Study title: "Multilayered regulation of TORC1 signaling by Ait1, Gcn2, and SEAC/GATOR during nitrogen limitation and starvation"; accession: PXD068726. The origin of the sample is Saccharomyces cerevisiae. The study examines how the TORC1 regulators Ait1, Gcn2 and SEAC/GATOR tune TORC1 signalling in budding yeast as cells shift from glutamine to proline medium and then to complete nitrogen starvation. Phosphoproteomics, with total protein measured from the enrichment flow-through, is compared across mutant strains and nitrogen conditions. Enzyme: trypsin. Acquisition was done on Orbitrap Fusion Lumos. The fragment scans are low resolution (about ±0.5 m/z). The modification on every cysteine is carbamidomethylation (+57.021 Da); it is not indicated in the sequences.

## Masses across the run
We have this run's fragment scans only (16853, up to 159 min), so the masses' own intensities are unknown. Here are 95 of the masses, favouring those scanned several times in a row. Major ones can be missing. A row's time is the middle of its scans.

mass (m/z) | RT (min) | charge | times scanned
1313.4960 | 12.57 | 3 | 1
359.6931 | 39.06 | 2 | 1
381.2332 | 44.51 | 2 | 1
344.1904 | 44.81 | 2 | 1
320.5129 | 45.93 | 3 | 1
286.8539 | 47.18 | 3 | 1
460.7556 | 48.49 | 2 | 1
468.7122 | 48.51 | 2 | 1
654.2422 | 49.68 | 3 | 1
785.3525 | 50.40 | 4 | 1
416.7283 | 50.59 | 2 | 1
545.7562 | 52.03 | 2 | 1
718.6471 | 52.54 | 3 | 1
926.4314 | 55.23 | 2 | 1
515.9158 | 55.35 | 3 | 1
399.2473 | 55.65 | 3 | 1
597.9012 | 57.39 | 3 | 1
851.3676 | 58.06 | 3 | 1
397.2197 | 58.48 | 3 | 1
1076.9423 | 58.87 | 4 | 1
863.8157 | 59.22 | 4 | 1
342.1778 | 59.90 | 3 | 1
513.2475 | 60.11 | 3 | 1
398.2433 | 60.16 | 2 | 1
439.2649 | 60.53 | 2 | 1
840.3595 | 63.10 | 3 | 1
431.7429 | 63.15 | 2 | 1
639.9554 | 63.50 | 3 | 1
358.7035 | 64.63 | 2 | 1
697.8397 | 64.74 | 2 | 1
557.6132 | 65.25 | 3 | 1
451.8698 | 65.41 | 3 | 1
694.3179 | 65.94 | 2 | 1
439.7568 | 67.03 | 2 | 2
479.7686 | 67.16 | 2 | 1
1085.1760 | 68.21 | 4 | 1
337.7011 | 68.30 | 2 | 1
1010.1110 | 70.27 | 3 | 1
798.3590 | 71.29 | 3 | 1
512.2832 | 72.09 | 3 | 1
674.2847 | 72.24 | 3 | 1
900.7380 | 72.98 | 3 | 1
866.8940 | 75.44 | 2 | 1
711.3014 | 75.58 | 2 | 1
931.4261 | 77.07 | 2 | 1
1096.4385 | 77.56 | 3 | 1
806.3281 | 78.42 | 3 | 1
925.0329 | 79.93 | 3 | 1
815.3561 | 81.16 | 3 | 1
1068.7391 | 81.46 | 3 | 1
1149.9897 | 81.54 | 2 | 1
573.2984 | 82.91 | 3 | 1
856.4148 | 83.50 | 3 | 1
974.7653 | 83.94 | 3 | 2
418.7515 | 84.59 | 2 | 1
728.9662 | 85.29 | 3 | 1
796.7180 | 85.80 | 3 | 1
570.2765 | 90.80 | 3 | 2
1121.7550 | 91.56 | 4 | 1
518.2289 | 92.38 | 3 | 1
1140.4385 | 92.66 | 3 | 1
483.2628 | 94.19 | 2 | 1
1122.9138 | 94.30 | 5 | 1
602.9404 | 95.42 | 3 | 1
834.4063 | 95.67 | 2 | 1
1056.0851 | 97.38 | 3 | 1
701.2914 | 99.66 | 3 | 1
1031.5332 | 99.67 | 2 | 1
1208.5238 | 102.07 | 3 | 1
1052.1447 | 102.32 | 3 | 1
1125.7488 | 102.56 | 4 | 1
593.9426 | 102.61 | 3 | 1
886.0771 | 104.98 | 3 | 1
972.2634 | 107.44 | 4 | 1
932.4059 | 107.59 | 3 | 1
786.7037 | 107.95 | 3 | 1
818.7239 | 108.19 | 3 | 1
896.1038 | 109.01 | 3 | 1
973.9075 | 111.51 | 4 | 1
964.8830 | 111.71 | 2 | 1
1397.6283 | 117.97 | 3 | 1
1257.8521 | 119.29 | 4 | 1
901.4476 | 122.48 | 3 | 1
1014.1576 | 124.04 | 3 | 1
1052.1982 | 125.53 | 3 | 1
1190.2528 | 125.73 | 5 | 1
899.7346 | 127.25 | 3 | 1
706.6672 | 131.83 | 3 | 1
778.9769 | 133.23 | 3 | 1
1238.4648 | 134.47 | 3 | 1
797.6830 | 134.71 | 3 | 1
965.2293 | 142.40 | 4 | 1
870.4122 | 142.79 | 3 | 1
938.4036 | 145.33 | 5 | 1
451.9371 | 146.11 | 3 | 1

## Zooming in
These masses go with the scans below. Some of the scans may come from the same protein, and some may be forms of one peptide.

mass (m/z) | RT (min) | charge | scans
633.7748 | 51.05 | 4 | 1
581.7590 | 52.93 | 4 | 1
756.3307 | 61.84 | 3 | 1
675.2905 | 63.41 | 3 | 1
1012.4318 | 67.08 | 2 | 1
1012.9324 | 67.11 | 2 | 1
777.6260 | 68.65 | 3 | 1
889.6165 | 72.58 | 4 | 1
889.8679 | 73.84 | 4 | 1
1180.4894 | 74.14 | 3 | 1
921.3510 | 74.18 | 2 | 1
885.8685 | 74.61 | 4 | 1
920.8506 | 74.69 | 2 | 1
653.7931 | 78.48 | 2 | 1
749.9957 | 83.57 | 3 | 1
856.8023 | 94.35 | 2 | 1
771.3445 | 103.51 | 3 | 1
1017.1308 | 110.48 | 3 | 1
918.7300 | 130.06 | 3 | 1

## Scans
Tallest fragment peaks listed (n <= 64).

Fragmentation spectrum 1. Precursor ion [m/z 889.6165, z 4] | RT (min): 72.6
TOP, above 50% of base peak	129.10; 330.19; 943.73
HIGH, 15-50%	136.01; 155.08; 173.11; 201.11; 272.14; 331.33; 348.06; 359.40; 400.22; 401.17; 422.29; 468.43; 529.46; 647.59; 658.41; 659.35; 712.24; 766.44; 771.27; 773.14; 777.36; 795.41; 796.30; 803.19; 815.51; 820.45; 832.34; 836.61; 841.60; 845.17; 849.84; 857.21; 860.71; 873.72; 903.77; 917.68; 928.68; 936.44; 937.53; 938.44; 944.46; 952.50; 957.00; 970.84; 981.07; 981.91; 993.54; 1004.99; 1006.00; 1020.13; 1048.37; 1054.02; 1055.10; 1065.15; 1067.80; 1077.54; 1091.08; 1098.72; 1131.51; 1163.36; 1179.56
Likeliest peptide: EAM[Oxidation]AIS[Phospho]EHNVKDDSDLS[Phospho]DKDNEYDEEKPR [weak, 55%] or EAM[Oxidation]AISEHNVKDDS[Phospho]DLS[Phospho]DKDNEYDEEKPR [very weak, 20%] or EAM[Oxidation]AIS[Phospho]EHNVKDDS[Phospho]DLSDKDNEYDEEKPR [very weak, 20%]
Source protein: RNA polymerase-associated protein CTR9 (CTR9, P89105)
Ion assignments, taking the likeliest candidate: y5 = 658.41, y17(2+) or b18(2+) = 1067.80, y6 = 773.14, y2 = 272.14, y7 = 936.44, y14-98(2+) or b15-18(2+) = 860.71, y8 = 1065.15, immonium Y = 136.01, y3 = 400.22, a2 = 173.11, y7+i = 937.53, y9 = 1179.56, y5+i = 659.35, y8-17 = 1048.37, b3 = 348.06, b2 = 201.11, y4 = 529.46, b19(2+) = 1131.51

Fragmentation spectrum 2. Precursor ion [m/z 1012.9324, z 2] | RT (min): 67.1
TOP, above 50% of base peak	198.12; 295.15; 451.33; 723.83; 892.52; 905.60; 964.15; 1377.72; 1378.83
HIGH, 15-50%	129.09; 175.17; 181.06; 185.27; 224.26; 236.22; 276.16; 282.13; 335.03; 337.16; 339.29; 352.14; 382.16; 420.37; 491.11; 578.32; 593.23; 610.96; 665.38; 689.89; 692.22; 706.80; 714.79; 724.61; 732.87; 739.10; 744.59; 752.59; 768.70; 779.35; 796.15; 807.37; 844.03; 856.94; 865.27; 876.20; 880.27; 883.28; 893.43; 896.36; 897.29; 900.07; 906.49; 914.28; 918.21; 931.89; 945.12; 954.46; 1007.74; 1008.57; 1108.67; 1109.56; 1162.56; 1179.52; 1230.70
Likeliest peptide: S[Phospho]KPSS[Phospho]PTATDINSSASASR via the M+1 peak [moderate, 70%] or SKPS[Phospho]S[Phospho]PTATDINSSASASR via the M+1 peak [very weak, 20%] or S[Phospho]KPS[Phospho]SPTATDINSSASASR via the M+1 peak [very weak, 5%]
Source protein: Uncharacterized protein JIP4 (JIP4, Q03361)
Ion assignments, taking the likeliest candidate: b13(2+) or y15-98(2+) = 723.83, y14 = 1377.72, b3-98 = 295.15, y14+i = 1378.83, y9 = 892.52, b2-98 = 198.12, y8 = 779.35, y11 = 1108.67, y12 = 1179.52, y17(2+) = 865.27, y7 = 665.38, y10 = 1007.74, y4 = 420.37, y11+i = 1109.56, y9+i = 893.43, y18-98(2+) = 880.27, b4-98 = 382.16, y6 = 578.32, y10+i = 1008.57, y12-17 = 1162.56, y1 = 175.17, y5 = 491.11

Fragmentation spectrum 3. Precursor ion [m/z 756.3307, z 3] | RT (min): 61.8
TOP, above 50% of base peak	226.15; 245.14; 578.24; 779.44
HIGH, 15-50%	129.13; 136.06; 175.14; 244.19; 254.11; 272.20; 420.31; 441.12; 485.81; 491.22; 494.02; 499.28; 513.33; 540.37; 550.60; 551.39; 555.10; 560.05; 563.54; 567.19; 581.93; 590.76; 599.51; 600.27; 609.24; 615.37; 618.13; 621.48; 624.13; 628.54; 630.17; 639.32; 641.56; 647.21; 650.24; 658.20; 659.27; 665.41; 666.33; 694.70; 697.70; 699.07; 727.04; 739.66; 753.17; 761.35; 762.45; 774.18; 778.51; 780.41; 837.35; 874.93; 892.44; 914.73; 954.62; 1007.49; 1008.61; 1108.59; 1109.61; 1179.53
Likeliest peptide: DKS[Phospho]KPSS[Phospho]PTATDINSSASASR [weak, 45%] or DKSKPS[Phospho]S[Phospho]PTATDINSSASASR [very weak, 25%] or DKS[Phospho]KPS[Phospho]SPTATDINSSASASR [very weak, 10%] or DKSKPSS[Phospho]PT[Phospho]ATDINSSASASR [very weak, 5%]
Source protein: Uncharacterized protein JIP4 (JIP4, Q03361)
Ion assignments, taking the likeliest candidate: y8 = 779.44, b2-18 = 226.15, y6 = 578.24, y2-17 = 245.14, y7 = 665.41, y8+i = 780.41, y10 = 1007.49, y5 = 491.22, b2 = 244.19, b11-98(2+) = 581.93, y9 = 892.44, y11 = 1108.59, y11+i = 1109.61, y10+i = 1008.61, y8-18 = 761.35, b12-98(2+) = 639.32, y4 = 420.31, y1 = 175.14, b14-98(2+) = 753.17, y12 = 1179.53, b19-98(2+) = 954.62, y11(2+) = 555.10

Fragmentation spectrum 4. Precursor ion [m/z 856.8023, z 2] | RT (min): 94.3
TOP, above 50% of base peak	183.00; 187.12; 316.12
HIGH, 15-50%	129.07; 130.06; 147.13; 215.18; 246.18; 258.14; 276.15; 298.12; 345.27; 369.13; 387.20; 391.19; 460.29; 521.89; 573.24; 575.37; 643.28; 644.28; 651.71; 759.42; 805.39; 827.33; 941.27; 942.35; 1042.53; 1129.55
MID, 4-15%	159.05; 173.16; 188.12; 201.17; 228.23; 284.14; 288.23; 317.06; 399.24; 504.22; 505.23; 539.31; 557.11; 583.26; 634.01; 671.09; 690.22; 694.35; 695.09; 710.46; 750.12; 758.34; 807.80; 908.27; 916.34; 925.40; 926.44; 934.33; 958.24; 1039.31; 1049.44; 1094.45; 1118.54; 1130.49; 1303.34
Likeliest peptide: TLS[Phospho]DS[Phospho]DEDDDDVVK [strong, 95%]
Source protein: RNA polymerase-associated protein CTR9 (CTR9, P89105)
Ion assignments: a2 = 187.12, y1 = 147.13, y2 = 246.18, y1-17 = 130.06, y1-18 = 129.07, y7 = 805.39, y5 = 575.37, y3 = 345.27, b2 = 215.18, y4 = 460.29, y9 = 1049.44, y6 = 690.22, b3-98 = 284.14, b8-98 = 925.40, y10-98 = 1118.54, precursor-98(2+) = 807.80, y8 = 934.33, y2-18 = 228.23, b4-98 = 399.24, b7 = 908.27, b8-98+i = 926.44

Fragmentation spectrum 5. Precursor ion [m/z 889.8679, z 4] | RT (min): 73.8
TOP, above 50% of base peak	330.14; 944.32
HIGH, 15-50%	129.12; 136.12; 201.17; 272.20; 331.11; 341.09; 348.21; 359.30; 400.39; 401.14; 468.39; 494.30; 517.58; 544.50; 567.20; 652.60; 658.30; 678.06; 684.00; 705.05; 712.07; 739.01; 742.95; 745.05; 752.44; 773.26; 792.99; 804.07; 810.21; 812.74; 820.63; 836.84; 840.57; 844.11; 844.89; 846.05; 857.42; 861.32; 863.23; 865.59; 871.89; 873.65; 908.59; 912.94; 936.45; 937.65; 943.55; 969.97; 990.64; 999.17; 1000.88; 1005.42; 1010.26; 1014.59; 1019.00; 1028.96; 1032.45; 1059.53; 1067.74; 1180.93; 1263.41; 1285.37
Likeliest peptide: EAM[Oxidation]AIS[Phospho]EHNVKDDS[Phospho]DLSDKDNEYDEEKPR via the M+1 peak [weak, 45%] or EAM[Oxidation]AIS[Phospho]EHNVKDDSDLS[Phospho]DKDNEYDEEKPR via the M+1 peak [weak, 45%] or other [very weak, 10%]
Source protein: RNA polymerase-associated protein CTR9 (CTR9, P89105)
Ion assignments, taking the likeliest candidate: b3-18 or y5(2+) = 330.14, immonium Y = 136.12, y6 = 773.26, b4-18 = 401.14, b3 = 348.21, y3 = 400.39, y7 = 936.45, y5 = 658.30, b17-18(2+) = 1000.88, precursor-98(4+) = 865.59, b17(2+) or y16(2+) = 1010.26, b2 = 201.17, y2 = 272.20, b18(2+) or y17(2+) = 1067.74

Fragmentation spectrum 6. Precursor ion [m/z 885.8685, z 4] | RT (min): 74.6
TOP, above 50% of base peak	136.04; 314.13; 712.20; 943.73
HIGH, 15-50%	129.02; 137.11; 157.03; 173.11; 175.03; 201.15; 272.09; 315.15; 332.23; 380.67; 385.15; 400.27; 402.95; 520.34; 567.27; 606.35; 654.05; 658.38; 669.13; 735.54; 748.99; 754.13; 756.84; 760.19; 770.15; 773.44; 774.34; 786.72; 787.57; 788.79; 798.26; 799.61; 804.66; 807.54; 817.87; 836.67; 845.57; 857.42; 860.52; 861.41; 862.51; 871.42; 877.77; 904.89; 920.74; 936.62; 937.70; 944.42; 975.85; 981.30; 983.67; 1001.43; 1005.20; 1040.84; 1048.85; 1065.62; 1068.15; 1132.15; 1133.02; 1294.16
Likeliest peptide: EAMAIS[Phospho]EHNVKDDSDLS[Phospho]DKDNEYDEEKPR via the M+1 peak [weak, 55%] or EAMAISEHNVKDDS[Phospho]DLS[Phospho]DKDNEYDEEKPR via the M+1 peak [very weak, 25%] or EAMAIS[Phospho]EHNVKDDS[Phospho]DLSDKDNEYDEEKPR via the M+1 peak [very weak, 15%]
Source protein: RNA polymerase-associated protein CTR9 (CTR9, P89105)
Ion assignments, taking the likeliest candidate: b3-18 = 314.13, b13-98(2+) or y11(2+) = 712.20, immonium Y = 136.04, b2 = 201.15, y7 = 936.62, b14(2+) = 804.66, b4-18 = 385.15, y6 = 773.44, y8 = 1065.62, y2 = 272.09, y7+i = 937.70, y3 = 400.27, y14-98(2+) = 860.52, y5 = 658.38, y1 = 175.03, y17(2+) = 1068.15, a2 = 173.11, b20-98(2+) = 1132.15, b3 = 332.23

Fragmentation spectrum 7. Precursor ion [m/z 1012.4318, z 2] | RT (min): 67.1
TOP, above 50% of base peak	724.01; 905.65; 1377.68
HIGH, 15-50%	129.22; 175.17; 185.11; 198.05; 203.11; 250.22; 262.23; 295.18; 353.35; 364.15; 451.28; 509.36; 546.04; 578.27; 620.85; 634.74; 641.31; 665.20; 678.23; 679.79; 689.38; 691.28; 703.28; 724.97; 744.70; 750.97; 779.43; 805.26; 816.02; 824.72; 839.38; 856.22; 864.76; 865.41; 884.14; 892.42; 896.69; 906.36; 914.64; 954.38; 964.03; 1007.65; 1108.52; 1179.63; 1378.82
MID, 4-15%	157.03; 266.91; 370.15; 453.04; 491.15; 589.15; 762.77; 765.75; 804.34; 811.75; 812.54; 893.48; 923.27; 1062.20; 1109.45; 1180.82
Likeliest peptide: S[Phospho]KPSS[Phospho]PTATDINSSASASR [strong, 85%] or S[Phospho]KPS[Phospho]SPTATDINSSASASR [very weak, 5%] or SKPS[Phospho]S[Phospho]PTATDINSSASASR [very weak, 5%]
Source protein: Uncharacterized protein JIP4 (JIP4, Q03361)
Ion assignments, taking the likeliest candidate: y15-98(2+) or b13(2+) = 724.01, y14 = 1377.68, b2-98 = 198.05, b3-98 = 295.18, y8 = 779.43, y11 = 1108.52, y14+i = 1378.82, y9 = 892.42, y12 = 1179.63, y7 = 665.20, y14(2+) = 689.38, b9(2+) = 509.36, y1 = 175.17, y2 = 262.23, y17-98(2+) = 816.02, y6 = 578.27, y11+i = 1109.45, y12+i = 1180.82, y9+i = 893.48, y1-18 = 157.03, y5 = 491.15

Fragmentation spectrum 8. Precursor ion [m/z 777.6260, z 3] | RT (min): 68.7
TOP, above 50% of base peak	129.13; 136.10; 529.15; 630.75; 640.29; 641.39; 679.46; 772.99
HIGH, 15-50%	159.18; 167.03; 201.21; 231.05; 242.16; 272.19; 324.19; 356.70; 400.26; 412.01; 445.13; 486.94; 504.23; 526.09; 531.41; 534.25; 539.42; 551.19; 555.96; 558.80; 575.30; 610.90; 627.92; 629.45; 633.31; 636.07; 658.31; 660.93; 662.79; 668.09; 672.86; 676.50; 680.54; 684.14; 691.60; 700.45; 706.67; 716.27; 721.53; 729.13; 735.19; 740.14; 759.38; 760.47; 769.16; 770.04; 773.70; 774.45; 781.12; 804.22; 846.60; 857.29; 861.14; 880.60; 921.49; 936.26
Likeliest peptide: DDS[Phospho]DLS[Phospho]DKDNEYDEEKPR via the M+1 peak [strong, 90%]
Source protein: RNA polymerase-associated protein CTR9 (CTR9, P89105)
Ion assignments: immonium Y = 136.10, y4 = 529.15, y7 = 936.26, y3 = 400.26, y12(2+) = 769.16, y5 = 658.31, y2 = 272.19, b2 = 231.05, b10(2+) = 633.31

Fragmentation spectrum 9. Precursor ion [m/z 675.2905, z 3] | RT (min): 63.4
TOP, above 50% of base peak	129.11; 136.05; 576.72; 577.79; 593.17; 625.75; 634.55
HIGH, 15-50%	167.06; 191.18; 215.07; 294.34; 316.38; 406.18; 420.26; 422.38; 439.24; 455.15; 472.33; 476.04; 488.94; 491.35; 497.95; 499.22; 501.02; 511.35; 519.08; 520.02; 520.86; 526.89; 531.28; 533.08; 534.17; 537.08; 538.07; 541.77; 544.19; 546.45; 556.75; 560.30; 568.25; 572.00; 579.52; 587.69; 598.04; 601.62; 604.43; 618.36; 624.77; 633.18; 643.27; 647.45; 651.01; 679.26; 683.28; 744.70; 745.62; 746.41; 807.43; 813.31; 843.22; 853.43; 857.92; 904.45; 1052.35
Likeliest peptide: SKPSS[Phospho]PTATDINSS[Phospho]ASASR [very weak, 25%] or SKPSS[Phospho]PTATDINS[Phospho]SASASR [very weak, 15%] or S[Phospho]KPSSPTATDINSS[Phospho]ASASR [very weak, 10%] or SKPS[Phospho]SPTATDINSS[Phospho]ASASR [very weak, 10%] or other [weak, 40%]
Source protein: Uncharacterized protein JIP4 (JIP4, Q03361), if the peptide is right
Ion assignments, taking the likeliest candidate: y6-98 = 560.30, b10 = 1052.35, y10(2+) = 544.19, y4 = 420.26, y15(2+) = 813.31, b10(2+) = 526.89, y5 = 491.35, y3(2+) = 167.06

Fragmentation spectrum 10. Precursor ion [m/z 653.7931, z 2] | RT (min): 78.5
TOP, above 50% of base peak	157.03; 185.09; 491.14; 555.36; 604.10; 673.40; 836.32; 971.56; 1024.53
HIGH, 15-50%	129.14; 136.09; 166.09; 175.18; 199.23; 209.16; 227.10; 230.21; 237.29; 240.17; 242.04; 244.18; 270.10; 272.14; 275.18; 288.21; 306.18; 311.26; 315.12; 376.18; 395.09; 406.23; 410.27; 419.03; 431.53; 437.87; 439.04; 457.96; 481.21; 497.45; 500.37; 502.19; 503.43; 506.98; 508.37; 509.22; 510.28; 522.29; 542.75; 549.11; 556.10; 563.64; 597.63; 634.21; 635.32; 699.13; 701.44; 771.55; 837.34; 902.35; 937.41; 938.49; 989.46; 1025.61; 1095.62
Likeliest peptide: LASTYS[Phospho]IDNSR [very strong, 98%]
Source protein: Protein SUR7 (SUR7, P54003)
Ion assignments: y7-98 = 836.32, y5 = 604.10, a2 or y1-18 = 157.03, y6-98 = 673.40, b2 = 185.09, y9-98 = 1024.53, y4 = 491.14, immonium Y = 136.09, y3 = 376.18, y8-98 = 937.41, y7-98+i = 837.34, y9-98+i = 1025.61, y1 = 175.18, y8-98+i = 938.49, b3 = 272.14, y10-98 = 1095.62, a3 = 244.18

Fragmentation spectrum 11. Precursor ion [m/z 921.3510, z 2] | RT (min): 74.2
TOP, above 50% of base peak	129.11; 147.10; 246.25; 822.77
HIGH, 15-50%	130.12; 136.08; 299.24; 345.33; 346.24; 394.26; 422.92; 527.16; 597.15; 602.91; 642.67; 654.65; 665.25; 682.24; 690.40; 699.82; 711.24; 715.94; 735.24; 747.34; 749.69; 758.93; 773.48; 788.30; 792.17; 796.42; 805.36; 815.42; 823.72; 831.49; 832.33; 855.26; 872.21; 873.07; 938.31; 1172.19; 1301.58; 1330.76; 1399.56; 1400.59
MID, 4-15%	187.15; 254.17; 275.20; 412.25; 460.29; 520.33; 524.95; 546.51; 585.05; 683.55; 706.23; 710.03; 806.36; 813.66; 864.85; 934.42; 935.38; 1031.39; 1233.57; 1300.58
Likeliest peptide: KTLS[Phospho]DS[Phospho]DEDDDDVVK via the M+1 peak [moderate, 70%] or KT[Phospho]LSDS[Phospho]DEDDDDVVK via the M+1 peak [very weak, 25%]
Source protein: RNA polymerase-associated protein CTR9 (CTR9, P89105)
Ion assignments, taking the likeliest candidate: y1-18 = 129.11, y1 = 147.10, y2 = 246.25, precursor-98(2+) = 872.21, y7 = 805.36, b5-98 or b9-98(2+) = 527.16, y3 = 345.33, b6 = 792.17, a5 = 597.15, y7-17 = 788.30, b12-98(2+) = 699.82, y6 = 690.40, b8-98 = 938.31, y12(2+) or b13-98(2+) = 749.69, b4-98 = 412.25, y4 = 460.29, y7+i = 806.36, y11-98 = 1233.57, y8 = 934.42, y9-18 = 1031.39

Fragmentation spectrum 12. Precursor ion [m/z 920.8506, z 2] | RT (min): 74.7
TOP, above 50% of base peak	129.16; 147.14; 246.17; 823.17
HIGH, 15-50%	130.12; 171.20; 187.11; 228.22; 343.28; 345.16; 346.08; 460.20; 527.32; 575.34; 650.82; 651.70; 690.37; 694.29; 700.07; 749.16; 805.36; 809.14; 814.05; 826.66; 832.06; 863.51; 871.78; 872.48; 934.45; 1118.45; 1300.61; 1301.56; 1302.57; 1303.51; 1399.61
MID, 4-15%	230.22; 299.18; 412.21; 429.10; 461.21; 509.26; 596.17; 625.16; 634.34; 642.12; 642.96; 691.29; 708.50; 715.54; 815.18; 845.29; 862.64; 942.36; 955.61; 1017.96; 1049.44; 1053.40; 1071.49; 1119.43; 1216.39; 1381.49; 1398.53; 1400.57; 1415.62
Compared with scan 4, the neutral mass is about 128.10 Da heavier. Recurring here: scan 4's y2, y3, y4, y5, y6, y7, y8 and y9. Moved by the same mass: that scan's b2 to 343.28 (b3 here).
Likeliest peptide: KTLS[Phospho]DS[Phospho]DEDDDDVVK [strong, 95%]
Source protein: RNA polymerase-associated protein CTR9 (CTR9, P89105)
Ion assignments: y1-18 = 129.16, y2 = 246.17, y1 = 147.14, y4 = 460.20, y5 = 575.34, y6 = 690.37, y7 = 805.36, y3 = 345.16, b3 = 343.28, y2-18 = 228.22, b5-98 = 527.32, y8 = 934.45, y10-98 = 1118.45, b6-98 = 694.29, y9 = 1049.44, b9-98 = 1053.40, y10 = 1216.39, y6+i = 691.29, b12-98 = 1398.53, b11 = 1381.49, b2 = 230.22, b4-98 = 412.21, y10-98+i = 1119.43

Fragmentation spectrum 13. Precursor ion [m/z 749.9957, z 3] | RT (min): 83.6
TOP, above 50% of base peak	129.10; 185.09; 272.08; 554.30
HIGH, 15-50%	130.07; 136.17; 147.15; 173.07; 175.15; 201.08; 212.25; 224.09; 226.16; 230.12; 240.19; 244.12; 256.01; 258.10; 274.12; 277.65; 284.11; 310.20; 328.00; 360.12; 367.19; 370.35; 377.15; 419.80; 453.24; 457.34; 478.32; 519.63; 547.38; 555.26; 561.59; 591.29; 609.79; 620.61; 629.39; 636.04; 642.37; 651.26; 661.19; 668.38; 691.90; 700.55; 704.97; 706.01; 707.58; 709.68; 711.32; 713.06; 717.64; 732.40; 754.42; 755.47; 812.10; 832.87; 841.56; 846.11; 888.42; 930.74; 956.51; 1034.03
Likeliest peptide: S[Phospho]MAQQLNDADHDSSIPPGQR via the M+1 peak [very strong, 98%]
Source protein: Uncharacterized protein JIP4 (JIP4, Q03361)
Ion assignments: y5 = 554.30, b3-98 = 272.08, y5+i = 555.26, y10(2+) = 547.38, y4 = 457.34, y7 = 754.42, y9 = 956.51, b2-98 = 201.08, y1 = 175.15, y3 = 360.12, a6 = 711.32, y5(2+) = 277.65, y8 = 841.56

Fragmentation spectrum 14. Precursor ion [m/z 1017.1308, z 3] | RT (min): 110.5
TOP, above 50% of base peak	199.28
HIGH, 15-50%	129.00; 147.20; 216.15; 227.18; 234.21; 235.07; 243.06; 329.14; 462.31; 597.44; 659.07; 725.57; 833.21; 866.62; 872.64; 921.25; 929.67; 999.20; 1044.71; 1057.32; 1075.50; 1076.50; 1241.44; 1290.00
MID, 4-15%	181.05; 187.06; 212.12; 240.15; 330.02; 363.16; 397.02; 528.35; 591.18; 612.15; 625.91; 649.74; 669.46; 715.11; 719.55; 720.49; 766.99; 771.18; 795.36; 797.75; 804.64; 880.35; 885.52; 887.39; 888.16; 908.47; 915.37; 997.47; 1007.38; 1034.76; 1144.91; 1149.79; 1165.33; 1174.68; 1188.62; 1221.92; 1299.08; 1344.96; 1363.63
Likeliest peptide: LIEDS[Phospho]DNDIDHAKDVDVNQLEEEVSK [very strong, 98%]
Source protein: 60S ribosome subunit biogenesis protein NOP8 (NOP8, Q08287)
Ion assignments: a2 = 199.28, b2 = 227.18, y2-18 = 216.15, y2 = 234.21, y1 = 147.20, y9 = 1075.50, y22(2+) = 1290.00, y4 = 462.31, y9+i = 1076.50, y6 = 720.49, b9-98 = 997.47, y10 = 1174.68, y18(2+) = 1034.76

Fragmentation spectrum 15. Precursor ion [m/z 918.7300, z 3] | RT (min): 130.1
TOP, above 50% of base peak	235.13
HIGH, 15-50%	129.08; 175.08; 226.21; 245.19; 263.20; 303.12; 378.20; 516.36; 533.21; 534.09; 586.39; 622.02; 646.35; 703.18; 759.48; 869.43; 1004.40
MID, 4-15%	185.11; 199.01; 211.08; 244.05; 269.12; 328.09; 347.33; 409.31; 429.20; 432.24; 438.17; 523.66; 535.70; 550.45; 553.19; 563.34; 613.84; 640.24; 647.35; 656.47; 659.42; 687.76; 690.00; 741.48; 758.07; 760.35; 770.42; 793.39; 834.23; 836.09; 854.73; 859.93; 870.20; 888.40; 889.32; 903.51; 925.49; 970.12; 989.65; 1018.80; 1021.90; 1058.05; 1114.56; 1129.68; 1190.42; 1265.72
Likeliest peptide: DFDFDKPM[Oxidation]TLNDS[Phospho]DEELLTEQR [strong, 85%] or DFDFDKPM[Oxidation]T[Phospho]LNDSDEELLTEQR [very weak, 15%]
Source protein: 60S ribosome subunit biogenesis protein NOP8 (NOP8, Q08287)
Ion assignments, taking the likeliest candidate: a2 = 235.13, y5 = 646.35, y6 = 759.48, y4 = 533.21, b2 or b4(2+) = 263.20, b3 = 378.20, y1 = 175.08, y2 = 303.12, b14(2+) = 869.43, y9-18 = 1114.56, y6+i = 760.35, y5+i = 647.35, y17(2+) = 1058.05, y7 = 888.40, y3 = 432.24, b5 = 640.24, b10(2+) = 613.84

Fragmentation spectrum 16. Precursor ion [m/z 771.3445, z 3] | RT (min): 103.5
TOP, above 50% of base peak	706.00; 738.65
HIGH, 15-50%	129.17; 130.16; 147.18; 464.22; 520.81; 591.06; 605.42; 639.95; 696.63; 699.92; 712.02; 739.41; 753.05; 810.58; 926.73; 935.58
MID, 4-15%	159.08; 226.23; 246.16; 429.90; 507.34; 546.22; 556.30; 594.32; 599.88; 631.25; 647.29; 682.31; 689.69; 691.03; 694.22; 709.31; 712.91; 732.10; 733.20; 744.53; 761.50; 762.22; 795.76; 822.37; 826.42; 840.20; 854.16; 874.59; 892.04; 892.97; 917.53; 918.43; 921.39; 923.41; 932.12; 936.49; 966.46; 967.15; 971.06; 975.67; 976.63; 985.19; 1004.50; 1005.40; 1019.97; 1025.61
Likeliest peptide: SNNDDRRS[Phospho]LAS[Phospho]ILDSSSSVK via the M+1 peak [weak, 55%] or S[Phospho]NNDDRRSLAS[Phospho]ILDSSSSVK via the M+1 peak [weak, 45%]
Source protein: Uncharacterized protein JIP4 (JIP4, Q03361)
Ion assignments, taking the likeliest candidate: precursor-98(3+) = 738.65, b9-98(2+) = 520.81, y1 = 147.18, b11-98(2+) = 639.95, y1-17 = 130.16, b8-98(2+) = 464.22, y9 = 935.58, b14-98(2+) = 810.58, y1-18 = 129.17, b12-98(2+) = 696.63, b10(2+) = 605.42, b13-98(2+) = 753.05, y8 = 822.37, y6 = 594.32, y7 = 709.31, y10-98 = 1004.50, y9+i = 936.49, y2 = 246.16, y9-18 = 917.53, b7(2+) = 429.90, b10-98(2+) = 556.30, y5 = 507.34, b5 = 546.22, y16-18(2+) = 932.12, y16-98(2+) = 892.04, y15-18(2+) = 874.59, b15-98(2+) = 854.16, y10-98+i = 1005.40

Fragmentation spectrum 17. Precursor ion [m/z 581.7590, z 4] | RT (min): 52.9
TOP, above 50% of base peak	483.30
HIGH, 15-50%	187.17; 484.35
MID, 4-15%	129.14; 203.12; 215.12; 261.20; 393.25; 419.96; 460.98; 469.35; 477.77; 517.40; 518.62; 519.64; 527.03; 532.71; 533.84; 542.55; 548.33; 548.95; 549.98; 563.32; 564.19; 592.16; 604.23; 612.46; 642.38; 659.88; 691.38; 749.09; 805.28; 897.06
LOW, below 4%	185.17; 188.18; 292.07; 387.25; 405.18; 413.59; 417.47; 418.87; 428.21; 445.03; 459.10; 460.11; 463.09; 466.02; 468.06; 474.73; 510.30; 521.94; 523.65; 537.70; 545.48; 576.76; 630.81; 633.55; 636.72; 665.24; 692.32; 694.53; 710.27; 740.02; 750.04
Likeliest peptide: TLSDS[Phospho]DEDDDDVVKKPSHNK [weak, 60%] or TLS[Phospho]DSDEDDDDVVKKPSHNK [very weak, 35%]
Source protein: RNA polymerase-associated protein CTR9 (CTR9, P89105)
Ion assignments, taking the likeliest candidate: a2 = 187.17, b2 = 215.12, y2 = 261.20

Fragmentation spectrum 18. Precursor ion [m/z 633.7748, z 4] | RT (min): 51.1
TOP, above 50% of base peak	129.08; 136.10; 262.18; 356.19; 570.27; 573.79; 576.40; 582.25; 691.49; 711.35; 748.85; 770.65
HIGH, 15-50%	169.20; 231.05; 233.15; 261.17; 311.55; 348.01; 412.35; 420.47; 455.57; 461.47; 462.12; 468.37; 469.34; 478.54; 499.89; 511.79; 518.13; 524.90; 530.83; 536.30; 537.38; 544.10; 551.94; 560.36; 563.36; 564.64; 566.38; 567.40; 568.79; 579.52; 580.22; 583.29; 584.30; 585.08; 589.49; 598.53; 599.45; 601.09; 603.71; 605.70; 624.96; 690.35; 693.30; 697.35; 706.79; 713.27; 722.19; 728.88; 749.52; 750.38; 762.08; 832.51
Likeliest peptide: KT[Phospho]LSDS[Phospho]DEDDDDVVKKPSHNK [weak, 45%] or KTLS[Phospho]DS[Phospho]DEDDDDVVKKPSHNK [weak, 45%] or KT[Phospho]LS[Phospho]DSDEDDDDVVKKPSHNK [very weak, 10%]
Source protein: RNA polymerase-associated protein CTR9 (CTR9, P89105)
Ion assignments, taking the likeliest candidate: y5 = 582.25, y10(2+) or b9(2+) = 576.40, y12(2+) or b11(2+) = 691.49, b12(2+) or y13(2+) = 748.85, y5+i = 583.29, y2 = 261.17, y6-17 = 693.30, b4-98 = 412.35, y4-17 = 468.37, b6-98(2+) = 348.01

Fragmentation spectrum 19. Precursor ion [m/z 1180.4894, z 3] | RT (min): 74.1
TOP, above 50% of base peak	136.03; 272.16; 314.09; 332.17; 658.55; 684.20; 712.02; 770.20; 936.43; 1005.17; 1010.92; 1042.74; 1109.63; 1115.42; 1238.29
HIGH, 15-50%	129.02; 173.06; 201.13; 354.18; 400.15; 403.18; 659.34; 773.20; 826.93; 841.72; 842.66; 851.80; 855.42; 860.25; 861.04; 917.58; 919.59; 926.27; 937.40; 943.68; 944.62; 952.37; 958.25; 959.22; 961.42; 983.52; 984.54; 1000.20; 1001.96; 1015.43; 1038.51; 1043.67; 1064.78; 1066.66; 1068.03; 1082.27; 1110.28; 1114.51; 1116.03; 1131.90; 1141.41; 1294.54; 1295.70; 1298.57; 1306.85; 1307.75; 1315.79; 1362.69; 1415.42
Likeliest peptide: EAMAIS[Phospho]EHNVKDDSDLS[Phospho]DKDNEYDEEKPR [weak, 55%] or EAMAIS[Phospho]EHNVKDDS[Phospho]DLSDKDNEYDEEKPR [very weak, 35%] or EAMAISEHNVKDDS[Phospho]DLS[Phospho]DKDNEYDEEKPR [very weak, 10%]
Source protein: RNA polymerase-associated protein CTR9 (CTR9, P89105)
Ion assignments, taking the likeliest candidate: b3 = 332.17, immonium Y = 136.03, b13-98(2+) or y11(2+) = 712.02, b3-18 = 314.09, y2 = 272.16, y7 = 936.43, b21(2+) = 1238.29, y5 = 658.55, b2 = 201.13, b17(2+) = 1001.96, y3 = 400.15, b4 = 403.18, y22-98(2+) = 1315.79, y7+i = 937.40, y10 = 1294.54, a2 = 173.06, y16-98(2+) or b24(3+) = 961.42, y15-18(2+) or y15-17(2+) = 958.25, y10+i = 1295.70, y17(2+) = 1068.03, b19-18(2+) = 1114.51

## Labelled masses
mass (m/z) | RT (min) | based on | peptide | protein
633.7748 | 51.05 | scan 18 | KT[Phospho]LSDS[Phospho]DEDDDDVVKKPSHNK (site uncertain) | CTR9
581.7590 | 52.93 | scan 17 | TLSDS[Phospho]DEDDDDVVKKPSHNK (site uncertain) | CTR9
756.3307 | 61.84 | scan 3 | DKS[Phospho]KPSS[Phospho]PTATDINSSASASR (site uncertain) | JIP4
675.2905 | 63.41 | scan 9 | SKPSS[Phospho]PTATDINSS[Phospho]ASASR (only a guess) | JIP4, if the peptide is right
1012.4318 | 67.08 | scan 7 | S[Phospho]KPSS[Phospho]PTATDINSSASASR (site uncertain) | JIP4
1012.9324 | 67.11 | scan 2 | S[Phospho]KPSS[Phospho]PTATDINSSASASR via the M+1 peak (site uncertain) | JIP4
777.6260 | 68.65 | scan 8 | DDS[Phospho]DLS[Phospho]DKDNEYDEEKPR via the M+1 peak | CTR9
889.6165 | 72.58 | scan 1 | EAM[Oxidation]AIS[Phospho]EHNVKDDSDLS[Phospho]DKDNEYDEEKPR (site uncertain) | CTR9
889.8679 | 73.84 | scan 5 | EAM[Oxidation]AIS[Phospho]EHNVKDDS[Phospho]DLSDKDNEYDEEKPR via the M+1 peak (site uncertain) | CTR9
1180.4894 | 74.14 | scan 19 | EAMAIS[Phospho]EHNVKDDSDLS[Phospho]DKDNEYDEEKPR (site uncertain) | CTR9
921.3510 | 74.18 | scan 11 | KTLS[Phospho]DS[Phospho]DEDDDDVVK via the M+1 peak (site uncertain) | CTR9
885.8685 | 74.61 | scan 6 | EAMAIS[Phospho]EHNVKDDSDLS[Phospho]DKDNEYDEEKPR via the M+1 peak (site uncertain) | CTR9
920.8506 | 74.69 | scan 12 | KTLS[Phospho]DS[Phospho]DEDDDDVVK | CTR9
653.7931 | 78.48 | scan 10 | LASTYS[Phospho]IDNSR | SUR7
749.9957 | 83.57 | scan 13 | S[Phospho]MAQQLNDADHDSSIPPGQR via the M+1 peak | JIP4
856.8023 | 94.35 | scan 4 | TLS[Phospho]DS[Phospho]DEDDDDVVK | CTR9
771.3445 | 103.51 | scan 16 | SNNDDRRS[Phospho]LAS[Phospho]ILDSSSSVK via the M+1 peak (site uncertain) | JIP4
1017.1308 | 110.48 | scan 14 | LIEDS[Phospho]DNDIDHAKDVDVNQLEEEVSK | NOP8
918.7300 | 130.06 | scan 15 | DFDFDKPM[Oxidation]TLNDS[Phospho]DEELLTEQR (site uncertain) | NOP8

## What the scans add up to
- Scans 1, 4, 5, 6, 8, 11, 12, 17, 18 and 19: 6 peptides of RNA polymerase-associated protein CTR9 (CTR9, P89105). These scans cover residues 961-989 and 1012-1032 of its 1077 residues.
- Scans 2, 3, 7, 13 and 16: 4 peptides of Uncharacterized protein JIP4 (JIP4, Q03361). These scans cover residues 41-60, 592-611 and 703-723 of its 876 residues. Scan 9 may belong here too.
- Scans 14 and 15: 2 peptides of 60S ribosome subunit biogenesis protein NOP8 (NOP8, Q08287). These scans cover residues 256-277 and 366-391 of its 484 residues.